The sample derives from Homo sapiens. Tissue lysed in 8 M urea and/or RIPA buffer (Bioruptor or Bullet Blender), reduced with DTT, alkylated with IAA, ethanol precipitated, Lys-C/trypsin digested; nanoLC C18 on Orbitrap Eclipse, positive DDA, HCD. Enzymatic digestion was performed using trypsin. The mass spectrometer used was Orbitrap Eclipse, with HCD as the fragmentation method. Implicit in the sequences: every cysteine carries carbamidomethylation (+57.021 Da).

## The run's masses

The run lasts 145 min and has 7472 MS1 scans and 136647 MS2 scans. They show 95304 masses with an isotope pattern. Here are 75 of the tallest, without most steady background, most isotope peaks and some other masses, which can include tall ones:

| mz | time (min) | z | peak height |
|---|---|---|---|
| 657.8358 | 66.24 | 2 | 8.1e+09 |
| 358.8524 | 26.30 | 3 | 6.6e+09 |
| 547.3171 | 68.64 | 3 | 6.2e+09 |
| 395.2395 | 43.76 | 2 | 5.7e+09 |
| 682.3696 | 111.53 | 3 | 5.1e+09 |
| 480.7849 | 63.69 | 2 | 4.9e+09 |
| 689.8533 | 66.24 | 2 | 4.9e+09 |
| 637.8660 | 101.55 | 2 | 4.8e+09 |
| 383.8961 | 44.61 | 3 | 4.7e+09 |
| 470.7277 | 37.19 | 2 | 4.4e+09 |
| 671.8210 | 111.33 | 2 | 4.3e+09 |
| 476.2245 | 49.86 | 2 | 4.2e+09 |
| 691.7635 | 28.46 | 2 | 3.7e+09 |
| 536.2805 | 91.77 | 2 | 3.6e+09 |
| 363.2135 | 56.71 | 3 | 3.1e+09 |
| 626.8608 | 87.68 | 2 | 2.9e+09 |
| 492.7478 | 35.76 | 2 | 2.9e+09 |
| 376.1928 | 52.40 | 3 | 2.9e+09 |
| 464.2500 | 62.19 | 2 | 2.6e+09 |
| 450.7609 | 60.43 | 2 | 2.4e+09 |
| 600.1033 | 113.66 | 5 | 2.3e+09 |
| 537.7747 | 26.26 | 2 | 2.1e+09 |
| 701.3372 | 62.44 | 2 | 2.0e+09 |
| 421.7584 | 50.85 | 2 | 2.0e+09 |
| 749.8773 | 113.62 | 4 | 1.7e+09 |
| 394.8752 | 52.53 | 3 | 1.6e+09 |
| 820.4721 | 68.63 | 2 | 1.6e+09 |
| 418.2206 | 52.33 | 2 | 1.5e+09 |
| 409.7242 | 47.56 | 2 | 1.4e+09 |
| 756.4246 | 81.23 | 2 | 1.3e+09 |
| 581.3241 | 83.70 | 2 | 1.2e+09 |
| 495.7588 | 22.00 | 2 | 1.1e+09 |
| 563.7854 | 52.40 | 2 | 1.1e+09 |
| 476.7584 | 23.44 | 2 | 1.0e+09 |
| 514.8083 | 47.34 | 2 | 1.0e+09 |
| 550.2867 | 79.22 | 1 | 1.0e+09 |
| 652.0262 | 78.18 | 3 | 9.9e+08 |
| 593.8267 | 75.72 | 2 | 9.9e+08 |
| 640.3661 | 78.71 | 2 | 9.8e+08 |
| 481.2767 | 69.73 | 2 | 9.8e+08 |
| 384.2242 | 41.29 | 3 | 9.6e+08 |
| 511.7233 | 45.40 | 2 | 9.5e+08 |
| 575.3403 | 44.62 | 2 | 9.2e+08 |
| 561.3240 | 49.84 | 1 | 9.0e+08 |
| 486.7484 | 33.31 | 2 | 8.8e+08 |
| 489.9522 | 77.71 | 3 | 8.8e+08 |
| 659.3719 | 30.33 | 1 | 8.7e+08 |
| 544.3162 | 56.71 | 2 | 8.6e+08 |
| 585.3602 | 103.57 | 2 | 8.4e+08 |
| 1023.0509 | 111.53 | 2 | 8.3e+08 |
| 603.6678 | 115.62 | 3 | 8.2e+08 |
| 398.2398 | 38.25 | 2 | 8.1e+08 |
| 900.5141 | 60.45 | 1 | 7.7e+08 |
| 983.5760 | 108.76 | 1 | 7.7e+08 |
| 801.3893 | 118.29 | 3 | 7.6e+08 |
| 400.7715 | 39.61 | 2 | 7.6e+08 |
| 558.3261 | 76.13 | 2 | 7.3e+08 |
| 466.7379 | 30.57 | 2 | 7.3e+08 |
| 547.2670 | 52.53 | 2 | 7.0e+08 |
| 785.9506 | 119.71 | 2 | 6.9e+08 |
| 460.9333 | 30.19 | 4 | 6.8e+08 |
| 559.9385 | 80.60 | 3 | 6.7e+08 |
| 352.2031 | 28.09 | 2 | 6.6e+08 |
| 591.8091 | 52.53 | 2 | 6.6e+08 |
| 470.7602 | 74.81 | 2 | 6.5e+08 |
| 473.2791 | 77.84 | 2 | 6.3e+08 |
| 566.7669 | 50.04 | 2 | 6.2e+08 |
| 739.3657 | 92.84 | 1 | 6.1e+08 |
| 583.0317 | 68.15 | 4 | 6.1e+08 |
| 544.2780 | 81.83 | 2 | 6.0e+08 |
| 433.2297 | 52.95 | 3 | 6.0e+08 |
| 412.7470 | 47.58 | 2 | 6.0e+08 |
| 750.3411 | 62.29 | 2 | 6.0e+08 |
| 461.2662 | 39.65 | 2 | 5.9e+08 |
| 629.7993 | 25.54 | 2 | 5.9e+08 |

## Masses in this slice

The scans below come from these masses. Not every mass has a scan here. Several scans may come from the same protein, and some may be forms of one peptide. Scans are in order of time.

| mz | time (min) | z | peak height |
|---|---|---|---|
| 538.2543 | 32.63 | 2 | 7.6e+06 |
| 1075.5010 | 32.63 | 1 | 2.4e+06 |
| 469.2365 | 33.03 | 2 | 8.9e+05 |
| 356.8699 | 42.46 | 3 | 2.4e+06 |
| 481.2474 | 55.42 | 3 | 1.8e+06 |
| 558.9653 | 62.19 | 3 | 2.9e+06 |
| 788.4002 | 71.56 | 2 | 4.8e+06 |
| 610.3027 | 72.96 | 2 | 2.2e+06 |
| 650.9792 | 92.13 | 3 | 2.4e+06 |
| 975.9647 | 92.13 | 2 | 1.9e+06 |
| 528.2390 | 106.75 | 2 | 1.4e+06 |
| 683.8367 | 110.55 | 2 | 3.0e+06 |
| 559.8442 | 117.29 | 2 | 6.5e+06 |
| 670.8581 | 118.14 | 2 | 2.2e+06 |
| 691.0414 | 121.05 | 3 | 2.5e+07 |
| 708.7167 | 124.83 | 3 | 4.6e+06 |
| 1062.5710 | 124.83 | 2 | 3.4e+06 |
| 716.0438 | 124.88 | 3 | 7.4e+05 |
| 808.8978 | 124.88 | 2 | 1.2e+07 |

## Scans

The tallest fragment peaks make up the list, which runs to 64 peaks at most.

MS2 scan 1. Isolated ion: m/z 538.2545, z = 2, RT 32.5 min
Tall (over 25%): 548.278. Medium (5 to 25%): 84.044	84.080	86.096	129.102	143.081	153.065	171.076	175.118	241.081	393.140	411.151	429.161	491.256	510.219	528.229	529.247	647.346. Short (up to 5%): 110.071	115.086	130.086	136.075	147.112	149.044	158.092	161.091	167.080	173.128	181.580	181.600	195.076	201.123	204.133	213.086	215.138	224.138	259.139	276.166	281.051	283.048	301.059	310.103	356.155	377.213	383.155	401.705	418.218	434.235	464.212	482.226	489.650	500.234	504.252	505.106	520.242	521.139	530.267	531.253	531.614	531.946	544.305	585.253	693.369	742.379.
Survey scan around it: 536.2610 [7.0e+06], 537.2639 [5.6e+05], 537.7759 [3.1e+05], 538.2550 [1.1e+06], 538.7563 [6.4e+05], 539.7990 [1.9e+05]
Best match: (-17.03)-QESTVGGGTTR
Chance of being right: 99%
Peak annotations: y6 548.278, b5-18 510.219, b4-18 411.151, y7 647.346, y5 491.256, b5 528.229, p-18^2+ 529.247, y1 175.118, b2 241.081, b4 429.161, a1 84.044, y4 434.235, a5 500.234, b6 585.253, int. TV-28 173.128, y2-17 259.139, a2 213.086, y6-18 530.267, y1-17 158.092, y6-17 531.253, b3-18 310.103, y9^2+ 418.218, y2 276.166, y3 377.213, int. TV 201.123

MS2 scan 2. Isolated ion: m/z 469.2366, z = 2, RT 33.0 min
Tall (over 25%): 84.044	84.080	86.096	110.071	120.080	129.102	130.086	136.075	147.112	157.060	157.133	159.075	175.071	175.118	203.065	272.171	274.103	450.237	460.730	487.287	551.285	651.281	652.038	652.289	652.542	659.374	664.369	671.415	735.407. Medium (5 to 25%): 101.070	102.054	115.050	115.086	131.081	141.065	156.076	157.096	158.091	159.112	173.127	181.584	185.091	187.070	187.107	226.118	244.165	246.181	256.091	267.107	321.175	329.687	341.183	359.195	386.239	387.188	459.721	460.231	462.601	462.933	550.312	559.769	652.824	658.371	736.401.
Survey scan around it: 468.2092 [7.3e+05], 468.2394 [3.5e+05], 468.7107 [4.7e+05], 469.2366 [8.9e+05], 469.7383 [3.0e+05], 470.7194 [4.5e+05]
Best match: SDALTGM(+15.99)VK
Chance of being right: 99%
Peak annotations: y5 551.285, b2 203.065, L/I immonium 86.096, K-17 immonium 84.080, y1-18 129.102, b3 274.103, y1 147.112, y7 735.407, y6 664.369, a2 175.071, y5-64 487.287, y4 450.237, y1-17 130.086, p-18^2+ 460.231, y2 246.181, b4 387.188, b3-18 256.091, y4-64 386.239

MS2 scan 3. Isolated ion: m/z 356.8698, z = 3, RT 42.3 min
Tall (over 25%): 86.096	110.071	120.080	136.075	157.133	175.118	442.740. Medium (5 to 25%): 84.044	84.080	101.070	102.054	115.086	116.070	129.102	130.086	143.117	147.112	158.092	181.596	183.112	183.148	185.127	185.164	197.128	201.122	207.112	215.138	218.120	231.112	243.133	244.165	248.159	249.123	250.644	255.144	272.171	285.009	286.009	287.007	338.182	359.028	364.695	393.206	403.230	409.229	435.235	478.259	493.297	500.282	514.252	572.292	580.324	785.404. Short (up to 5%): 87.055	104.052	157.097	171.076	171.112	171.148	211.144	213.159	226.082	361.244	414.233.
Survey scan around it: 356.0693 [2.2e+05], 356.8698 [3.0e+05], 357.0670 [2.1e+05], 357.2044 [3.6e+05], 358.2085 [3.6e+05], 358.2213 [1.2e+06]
Best match: LAVGGVYHPR
Chance of being right: 99%
Peak annotations: L/I immonium 86.096, y1 175.118, y8^2+ 442.740, H immonium 110.071, a2 157.133, Y immonium 136.075, int. VG-28 129.102, y2 272.171, y7^2+ 393.206, y7 785.404, int. AV-28 143.117, b2 185.127, y4 572.292, y1-17 158.092, y3 409.229, y9^2+ 478.259, y6^2+ 364.695, y2-17 255.144, int. AV 171.112, int. VG 157.097

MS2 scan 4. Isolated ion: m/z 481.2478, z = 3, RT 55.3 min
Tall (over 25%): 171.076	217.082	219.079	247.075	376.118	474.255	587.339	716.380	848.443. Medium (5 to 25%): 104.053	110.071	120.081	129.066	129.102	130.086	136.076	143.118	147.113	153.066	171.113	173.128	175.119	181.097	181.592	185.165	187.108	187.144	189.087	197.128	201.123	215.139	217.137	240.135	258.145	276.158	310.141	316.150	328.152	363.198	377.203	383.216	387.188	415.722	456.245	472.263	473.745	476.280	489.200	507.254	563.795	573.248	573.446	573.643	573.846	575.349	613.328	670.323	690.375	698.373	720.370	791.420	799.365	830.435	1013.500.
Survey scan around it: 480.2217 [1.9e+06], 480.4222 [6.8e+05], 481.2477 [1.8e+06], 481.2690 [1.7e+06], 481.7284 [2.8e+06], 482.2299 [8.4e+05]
Best match: TDVITIETADHAR
Chance of being right: 99%
Peak annotations: b2 217.082, y11^2+ 613.328, y10^2+ 563.795, y7 799.365, y1 175.119, y3 383.216, y9^2+ 507.254, a2 189.087, b3 316.150, y6 670.323, H immonium 110.071, y9 1013.500

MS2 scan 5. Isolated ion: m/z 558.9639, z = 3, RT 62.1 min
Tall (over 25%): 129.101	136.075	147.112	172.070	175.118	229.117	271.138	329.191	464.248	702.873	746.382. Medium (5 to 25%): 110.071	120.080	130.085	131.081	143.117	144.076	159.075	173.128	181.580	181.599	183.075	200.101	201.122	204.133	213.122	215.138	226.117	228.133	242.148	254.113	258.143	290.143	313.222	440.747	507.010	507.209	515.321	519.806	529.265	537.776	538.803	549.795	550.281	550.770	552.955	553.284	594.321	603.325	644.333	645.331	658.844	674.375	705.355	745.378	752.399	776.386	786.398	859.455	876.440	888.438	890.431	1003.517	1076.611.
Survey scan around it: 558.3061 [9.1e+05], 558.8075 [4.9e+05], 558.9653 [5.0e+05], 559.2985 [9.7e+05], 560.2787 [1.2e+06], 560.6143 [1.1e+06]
Best match: NGVAQEPVHLDSPAIK
Chance of being right: 90%
Peak annotations: y13^2+ 702.873, b3 271.138, y1-18 129.101, b2 172.070, y1 147.112, H immonium 110.071, p-17^3+ 553.284, y1-17 130.085, y12-17^2+ 658.844, a2 144.076, y10^2+ 538.803, p-18^3+ 552.955, int. GVA 228.133, y10 1076.611, y11^2+ 603.325, y11-18^2+ 594.321, y14^2+ 752.399, y5 515.321, y3-18 313.222, y8^2+ 440.747, b3-17 254.113
Probable second peptide in the scan: SAVITSLDPGR/2 at m/z 558.31, with b2 159.075, y1 175.118, b3 258.143, y3 329.191, y6 644.333, y7 745.378

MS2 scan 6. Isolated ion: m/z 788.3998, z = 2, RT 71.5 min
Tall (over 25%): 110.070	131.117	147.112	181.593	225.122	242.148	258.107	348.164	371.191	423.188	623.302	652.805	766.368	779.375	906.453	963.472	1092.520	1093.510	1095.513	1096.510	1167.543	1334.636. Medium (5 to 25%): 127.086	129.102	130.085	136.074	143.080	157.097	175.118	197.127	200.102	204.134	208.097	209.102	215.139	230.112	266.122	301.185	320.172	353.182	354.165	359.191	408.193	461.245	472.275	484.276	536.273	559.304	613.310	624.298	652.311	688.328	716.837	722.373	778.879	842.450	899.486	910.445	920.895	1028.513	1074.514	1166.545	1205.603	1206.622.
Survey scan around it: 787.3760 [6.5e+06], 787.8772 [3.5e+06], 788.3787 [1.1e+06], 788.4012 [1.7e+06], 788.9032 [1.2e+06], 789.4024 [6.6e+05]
Best match: LQEIEGPSVSIM(+15.99)EK
Chance of being right: 99%
Peak annotations: b3 371.191, b2 242.148, y9 963.472, y10 1092.520, y5 623.302, y8 906.453, b2-17 225.122, y12 1334.636, y3 423.188, y1 147.112, b4 484.276, y5-64 559.304, y10-64 1028.513, y11 1205.603, b3-18 353.182, b3-17 354.165, y1-18 129.102, y10-18 1074.514, y4 536.273, y1-17 130.085, y4-64 472.275, y6 722.373, y3-64 359.191, b5 613.310

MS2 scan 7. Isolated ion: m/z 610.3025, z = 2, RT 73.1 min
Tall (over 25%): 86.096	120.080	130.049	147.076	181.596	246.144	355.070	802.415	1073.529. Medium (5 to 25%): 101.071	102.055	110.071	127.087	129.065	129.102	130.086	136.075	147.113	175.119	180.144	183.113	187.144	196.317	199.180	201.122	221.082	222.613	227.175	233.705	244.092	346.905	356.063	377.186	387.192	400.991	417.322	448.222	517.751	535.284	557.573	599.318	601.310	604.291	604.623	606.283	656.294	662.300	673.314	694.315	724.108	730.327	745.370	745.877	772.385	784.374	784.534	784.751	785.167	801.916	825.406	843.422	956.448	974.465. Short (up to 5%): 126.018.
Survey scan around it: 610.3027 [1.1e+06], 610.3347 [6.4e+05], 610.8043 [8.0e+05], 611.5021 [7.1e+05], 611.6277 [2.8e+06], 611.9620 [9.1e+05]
Best match: IGTDGTQVAMVQ
Chance of being right: 99%
Peak annotations: y1 147.076, y1-17 130.049, y2 246.144, b11 1073.529, L/I immonium 86.096, b10 974.465, b9 843.422, b8 772.385, y4 448.222, b9-18 825.406, b10-18 956.448, b4 387.192, y3 377.186, b7 673.314, b7-17 656.294, y1-18 129.065, Q immonium 101.071

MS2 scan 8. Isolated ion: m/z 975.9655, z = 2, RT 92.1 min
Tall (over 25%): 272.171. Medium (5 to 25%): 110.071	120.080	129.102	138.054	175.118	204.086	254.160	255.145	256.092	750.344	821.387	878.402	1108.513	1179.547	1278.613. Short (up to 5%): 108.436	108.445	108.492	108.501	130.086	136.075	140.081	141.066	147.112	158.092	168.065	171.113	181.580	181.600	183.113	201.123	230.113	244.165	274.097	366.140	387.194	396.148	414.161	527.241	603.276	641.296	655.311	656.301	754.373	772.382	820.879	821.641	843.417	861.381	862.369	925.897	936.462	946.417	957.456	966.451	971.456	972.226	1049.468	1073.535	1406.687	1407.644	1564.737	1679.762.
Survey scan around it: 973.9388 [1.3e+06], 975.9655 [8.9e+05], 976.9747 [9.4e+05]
Against scan 7, this peptide measures about 731.33 Da heavier. Recurring here: that scan's b4, b8, b9 and b11. Shifted by that mass: scan 7's y1 to 878.402 (y7 here), y3 to 1108.513 (y9 here), y4 to 1179.547 (y10 here).
Best match: IGTDGTQVAMVQFTDDPR
Chance of being right: 99%
Peak annotations: y2 272.171, y1 175.118, y10 1179.547, y11 1278.613, y9 1108.513, y7 878.402, y2-17 255.145, y2-18 254.160, y6 750.344, F immonium 120.080, y5 603.276, b16 1679.762, y1-17 158.092, a3 244.165, y12 1406.687, b2 171.113, b11 1073.535, b4 387.194, b8 772.382, b7-18 655.311, y7-17 861.381, b15 1564.737, b9 843.417, y13^2+ 754.373, b6-18 527.241, int. TQ 230.113, b7-17 656.301

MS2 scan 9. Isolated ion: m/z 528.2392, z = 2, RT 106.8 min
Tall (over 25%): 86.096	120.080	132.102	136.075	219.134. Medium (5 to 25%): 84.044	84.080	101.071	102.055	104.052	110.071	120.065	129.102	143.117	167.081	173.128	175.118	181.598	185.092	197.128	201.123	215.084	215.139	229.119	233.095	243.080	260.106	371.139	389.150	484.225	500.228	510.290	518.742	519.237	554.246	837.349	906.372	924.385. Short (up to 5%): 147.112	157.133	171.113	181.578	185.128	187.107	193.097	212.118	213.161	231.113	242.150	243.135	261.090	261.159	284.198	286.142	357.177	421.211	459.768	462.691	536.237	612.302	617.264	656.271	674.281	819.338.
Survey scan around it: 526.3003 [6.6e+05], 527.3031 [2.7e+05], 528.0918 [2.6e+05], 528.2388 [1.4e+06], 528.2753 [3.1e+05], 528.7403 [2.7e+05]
Best match: EMQLDGYSI
Chance of being right: 99%
Peak annotations: L/I immonium 86.096, y2 219.134, y1 132.102, Y immonium 136.075, b3-18 371.139, b7 837.349, E-18 immonium 84.044, b8 924.385, Q immonium 101.071, y2-18 201.123, p-18^2+ 519.237, b3 389.150, b8-18 906.372, a2 233.095, a1 102.055, b2-18 243.080, int. MQ 260.106, b4-18 484.225, M immonium 104.052, int. LD 229.119, y5 554.246, y4-18 421.211, b5 617.264, int. QL 242.150, y5-18 536.237, int. LDG 286.142, int. QLD 357.177, b2 261.090, b6-18 656.271, b6 674.281, b7-18 819.338

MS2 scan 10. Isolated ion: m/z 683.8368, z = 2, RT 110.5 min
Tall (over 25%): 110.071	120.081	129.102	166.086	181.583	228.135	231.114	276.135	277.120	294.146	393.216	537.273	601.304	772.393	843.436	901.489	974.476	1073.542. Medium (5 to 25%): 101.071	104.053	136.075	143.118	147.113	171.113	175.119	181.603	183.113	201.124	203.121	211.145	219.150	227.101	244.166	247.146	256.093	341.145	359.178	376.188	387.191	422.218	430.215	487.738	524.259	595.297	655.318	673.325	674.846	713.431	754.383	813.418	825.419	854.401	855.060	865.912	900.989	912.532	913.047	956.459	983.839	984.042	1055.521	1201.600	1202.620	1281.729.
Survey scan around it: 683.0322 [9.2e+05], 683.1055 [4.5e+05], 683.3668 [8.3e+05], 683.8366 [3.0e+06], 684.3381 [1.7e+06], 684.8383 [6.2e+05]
Compared with scan 7, this peptide measures about 147.07 Da heavier. The peaks in common include that scan's b4, b7, b8, b9, b10 and b11. Shifted by that mass: scan 7's y1 to 294.146 (y2 here), y2 to 393.216 (y3 here), y3 to 524.259 (y4 here), y4 to 595.297 (y5 here).
Best match: IGTDGTQVAMVQF
Chance of being right: 99%
Peak annotations: F immonium 120.081, y2-18 276.135, y2 294.146, b11 1073.542, b10 974.476, y1 166.086, b9 843.436, y2-17 277.120, b8 772.393, int. QV 228.135, y3 393.216, b12 1201.600, y4 524.259, y5 595.297, b10-18 956.459, b7 673.325, b8-18 754.383, a2 143.118, Q immonium 101.071, b9-18 825.419, int. MVQ 359.178, b7-18 655.318, b11-18 1055.521, p-18^2+ 674.846, int. QVAM 430.215, b2 171.113, M immonium 104.053, b4 387.191, a3 244.166, y3-17 376.188

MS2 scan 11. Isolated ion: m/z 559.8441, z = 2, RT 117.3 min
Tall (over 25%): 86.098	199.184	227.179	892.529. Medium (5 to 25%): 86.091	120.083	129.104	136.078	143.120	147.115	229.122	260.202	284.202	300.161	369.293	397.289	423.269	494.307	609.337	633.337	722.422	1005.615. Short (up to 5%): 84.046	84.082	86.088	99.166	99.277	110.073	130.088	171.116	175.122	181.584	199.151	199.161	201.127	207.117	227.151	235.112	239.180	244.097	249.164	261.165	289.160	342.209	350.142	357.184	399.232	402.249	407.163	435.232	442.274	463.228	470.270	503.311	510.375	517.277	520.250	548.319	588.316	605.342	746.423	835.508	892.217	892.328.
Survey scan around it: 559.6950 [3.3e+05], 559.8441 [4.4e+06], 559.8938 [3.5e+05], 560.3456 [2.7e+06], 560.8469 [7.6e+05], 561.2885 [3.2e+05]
Best match: ILGLLDAYLK
Chance of being right: 99%
Peak annotations: y8 892.529, L/I immonium 86.098, a2 199.184, b2 227.179, y6 722.422, b3 284.202, y9 1005.615, y5 609.337, Y immonium 136.078, y4 494.307, y2 260.202, y1 147.115, y3 423.269, b4 397.289, int. LG-28 143.120, int. LDA 300.161, a4 369.293, y1-18 129.104, int. LD 229.122, y7 835.508, y1-17 130.088, int. DAY 350.142, int. LG 171.116, int. AY-28 207.117, int. GLLD 399.232, y9^2+ 503.311, int. AY 235.112, K-17 immonium 84.082, int. LDAY 463.228, b5 510.375, int. LD-28 201.127, int. LLD 342.209

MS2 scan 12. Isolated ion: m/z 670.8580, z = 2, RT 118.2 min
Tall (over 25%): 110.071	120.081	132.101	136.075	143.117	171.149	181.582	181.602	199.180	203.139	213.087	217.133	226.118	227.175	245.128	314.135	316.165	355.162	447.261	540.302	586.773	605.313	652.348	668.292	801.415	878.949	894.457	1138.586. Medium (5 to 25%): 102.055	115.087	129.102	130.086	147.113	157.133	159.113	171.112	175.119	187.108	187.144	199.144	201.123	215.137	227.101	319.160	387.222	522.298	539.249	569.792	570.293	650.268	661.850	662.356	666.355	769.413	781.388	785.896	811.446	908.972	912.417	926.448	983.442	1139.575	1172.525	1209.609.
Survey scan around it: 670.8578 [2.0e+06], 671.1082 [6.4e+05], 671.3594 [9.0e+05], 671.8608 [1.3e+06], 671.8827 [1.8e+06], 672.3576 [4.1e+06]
Best match: ILPDTPQEPFAL
Chance of being right: 75%
Peak annotations: y4 447.261, y7 801.415, F immonium 120.081, int. PDT 314.135, b5 540.302, int. PDTPQE 668.292, int. PQE 355.162, b8 894.457, a2 199.180, y2 203.139, b2 227.175, y1 132.101, int. PFA 316.165, b10 1138.586, p-18^2+ isotope 662.356, int. PDTPQ 539.249, b11 1209.609, p-18^2+ 661.850, E immonium 102.055

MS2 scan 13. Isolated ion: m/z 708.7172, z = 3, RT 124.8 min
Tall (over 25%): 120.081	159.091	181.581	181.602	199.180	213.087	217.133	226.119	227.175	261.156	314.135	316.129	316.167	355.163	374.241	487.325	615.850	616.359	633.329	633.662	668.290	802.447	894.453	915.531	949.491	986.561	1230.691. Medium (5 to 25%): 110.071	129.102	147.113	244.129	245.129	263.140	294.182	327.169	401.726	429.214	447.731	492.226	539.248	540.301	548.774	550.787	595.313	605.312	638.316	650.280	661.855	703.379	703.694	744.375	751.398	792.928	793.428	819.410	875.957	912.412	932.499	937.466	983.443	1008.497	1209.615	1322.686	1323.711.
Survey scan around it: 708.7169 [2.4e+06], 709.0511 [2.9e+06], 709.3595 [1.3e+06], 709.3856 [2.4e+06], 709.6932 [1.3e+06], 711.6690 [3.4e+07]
Best match: ILPDTPQEPFALWEILNK
Chance of being right: 99%
Peak annotations: a2 199.180, y6 802.447, y16^2+ 949.491, y5 616.359, y2 261.156, b2 227.175, W immonium 159.091, int. PDTPQE 668.290, y10 1230.691, b8 894.453, int. PQ 226.119, int. PDT 314.135, y16^3+ isotope 633.662, F immonium 120.081, y3 374.241, int. PQE 355.163, y10^2+ 615.850, y16^3+ 633.329, int. PD 213.087, int. PF-28 217.133, y7 915.531, int. PFA 316.167, y8 986.561, int. WE 316.129, y4 487.325, y1 147.113, b11 1209.615, y1-18 129.102, y13^2+ isotope 793.428, int. LWE 429.214, b5 540.301, y6^2+ 401.726, int. PDTPQ 539.248, b12 1322.686, int. PF 245.129, int. PFALWE 744.375, y13^2+ 792.928, y2-17 244.129

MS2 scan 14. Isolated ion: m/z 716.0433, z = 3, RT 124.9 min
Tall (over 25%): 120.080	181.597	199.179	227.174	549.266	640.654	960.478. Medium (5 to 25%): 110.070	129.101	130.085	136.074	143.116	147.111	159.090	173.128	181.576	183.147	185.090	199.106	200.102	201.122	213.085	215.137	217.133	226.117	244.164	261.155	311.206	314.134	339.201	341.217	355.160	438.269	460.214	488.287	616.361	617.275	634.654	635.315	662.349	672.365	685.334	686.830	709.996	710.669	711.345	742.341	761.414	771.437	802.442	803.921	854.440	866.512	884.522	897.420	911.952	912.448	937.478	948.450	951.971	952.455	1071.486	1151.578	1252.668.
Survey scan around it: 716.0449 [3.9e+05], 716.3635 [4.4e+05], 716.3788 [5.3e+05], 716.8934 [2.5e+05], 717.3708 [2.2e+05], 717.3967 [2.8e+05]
Compared with scan 13, the neutral mass is about 21.98 Da heavier. Recurring here: scan 13's b2, y1, y2, y5 and y6. Shifted by that mass, divided by the ion's charge: scan 13's y13^2+ to 803.921, y16^2+ to 960.478, y16^3+ to 640.654.
Best match: ILPDTPQEPFALWEILNK with a sodium ion in place of a proton (+21.982 Da) (unlocalised)
Chance of being right: 90%
Peak annotations: y16^3+ 640.654, y16^2+ 960.478, a2 199.179, F immonium 120.080, b2 227.174, int. ILN 341.217, y2 261.155, y13^2+ 803.921, y14^2+ 854.440, y1-18 129.101, y1 147.111, y4^2+ 244.164, W immonium 159.090, y1-17 130.085, y15^2+ isotope 912.448, y6 802.442, y5 616.361, int. PDT 314.134, y15^2+ 911.952, y16-17^2+ 951.971

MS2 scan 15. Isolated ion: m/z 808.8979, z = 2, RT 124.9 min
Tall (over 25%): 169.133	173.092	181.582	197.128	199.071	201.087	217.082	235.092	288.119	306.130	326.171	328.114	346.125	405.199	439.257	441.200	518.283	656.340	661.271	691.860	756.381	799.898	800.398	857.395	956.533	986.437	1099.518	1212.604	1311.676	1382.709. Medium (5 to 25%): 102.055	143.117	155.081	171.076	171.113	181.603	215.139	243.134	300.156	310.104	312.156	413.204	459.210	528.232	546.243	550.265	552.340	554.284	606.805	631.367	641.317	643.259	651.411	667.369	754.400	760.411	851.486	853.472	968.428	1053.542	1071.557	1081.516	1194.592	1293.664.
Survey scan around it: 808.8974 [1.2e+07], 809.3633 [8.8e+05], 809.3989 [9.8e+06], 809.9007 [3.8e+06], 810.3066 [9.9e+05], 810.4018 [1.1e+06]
Best match: ESELSDPVELLVAES
Chance of being right: 99%
Peak annotations: b2 217.082, int. AE 201.087, b12 1311.676, y3 306.130, b10 1099.518, int. PVE 326.171, b11 1212.604, b6 661.271, b9 986.437, int. AE-28 173.092, b3-18 328.114, y4 405.199, b2-18 199.071, b4-18 441.200, int. PVEL 439.257, y9 956.533, y2 235.092, y3-18 288.119, int. PV 197.128, b13 1382.709, p-18^2+ isotope 800.398, b8 857.395, int. PV-28 169.133, b3 346.125, y5 518.283, p-18^2+ 799.898, b5-18 528.232, a1 102.055, int. EL 243.134, b5 546.243, int. VAE 300.156, b4 459.210, int. PVELL 552.340, b9-18 968.428, b6-18 643.259, b10-18 1081.516, y6 631.367, y7 760.411, int. VA-28 143.117, y10 1071.557, int. VA 171.113, b12-18 1293.664, int. PVELLV 651.411, b11-18 1194.592, int. EL-28 215.139, int. LSDP 413.204, int. DPV 312.156, y10-18 1053.542

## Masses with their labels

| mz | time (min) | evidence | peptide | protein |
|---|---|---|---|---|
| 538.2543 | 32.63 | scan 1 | (-17.03)-QESTVGGGTTR | COL14A1 |
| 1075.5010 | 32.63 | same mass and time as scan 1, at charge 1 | (-17.03)-QESTVGGGTTR | COL14A1 |
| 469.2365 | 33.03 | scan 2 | SDALTGM(+15.99)VK | COL14A1 |
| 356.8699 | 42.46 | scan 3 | LAVGGVYHPR | MGST3 |
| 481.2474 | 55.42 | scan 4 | TDVITIETADHAR | MVP |
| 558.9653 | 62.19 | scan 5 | NGVAQEPVHLDSPAIK | A1BG |
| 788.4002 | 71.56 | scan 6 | LQEIEGPSVSIM(+15.99)EK | COL14A1 |
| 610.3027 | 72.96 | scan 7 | IGTDGTQVAMVQ | COL14A1 |
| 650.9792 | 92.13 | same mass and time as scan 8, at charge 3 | IGTDGTQVAMVQFTDDPR | COL14A1 |
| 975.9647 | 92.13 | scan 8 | IGTDGTQVAMVQFTDDPR | COL14A1 |
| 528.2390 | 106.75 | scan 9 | EMQLDGYSI | COL14A1 |
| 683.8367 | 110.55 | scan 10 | IGTDGTQVAMVQF | COL14A1 |
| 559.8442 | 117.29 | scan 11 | ILGLLDAYLK | EEF1G |
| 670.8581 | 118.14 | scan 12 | ILPDTPQEPFAL (uncertain) | COL14A1, if the peptide is right |
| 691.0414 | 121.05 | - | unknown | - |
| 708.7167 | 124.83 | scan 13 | ILPDTPQEPFALWEILNK | COL14A1 |
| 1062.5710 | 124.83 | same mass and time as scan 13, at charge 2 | ILPDTPQEPFALWEILNK | COL14A1 |
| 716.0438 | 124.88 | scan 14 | ILPDTPQEPFALWEILNK and a sodium ion in place of a proton (+21.982 Da), position not fixed by the fragments | COL14A1 |
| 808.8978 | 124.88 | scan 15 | ESELSDPVELLVAES | A1BG |

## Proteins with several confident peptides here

- Scans 1, 2, 6, 7, 8, 9, 10, 13 and 14: 8 peptides of Collagen alpha-1(XIV) chain (COL14A1, Q05707). These scans cover residues 908-916, 961-971, 991-1004, 1065-1082, 1156-1164 and 1294-1311 of its 1796 residues. Scan 12 may belong here too.
- Scans 5 and 15: 2 peptides of Alpha-1B-glycoprotein (A1BG, P04217). These scans cover residues 63-78 and 481-495 of its 495 residues.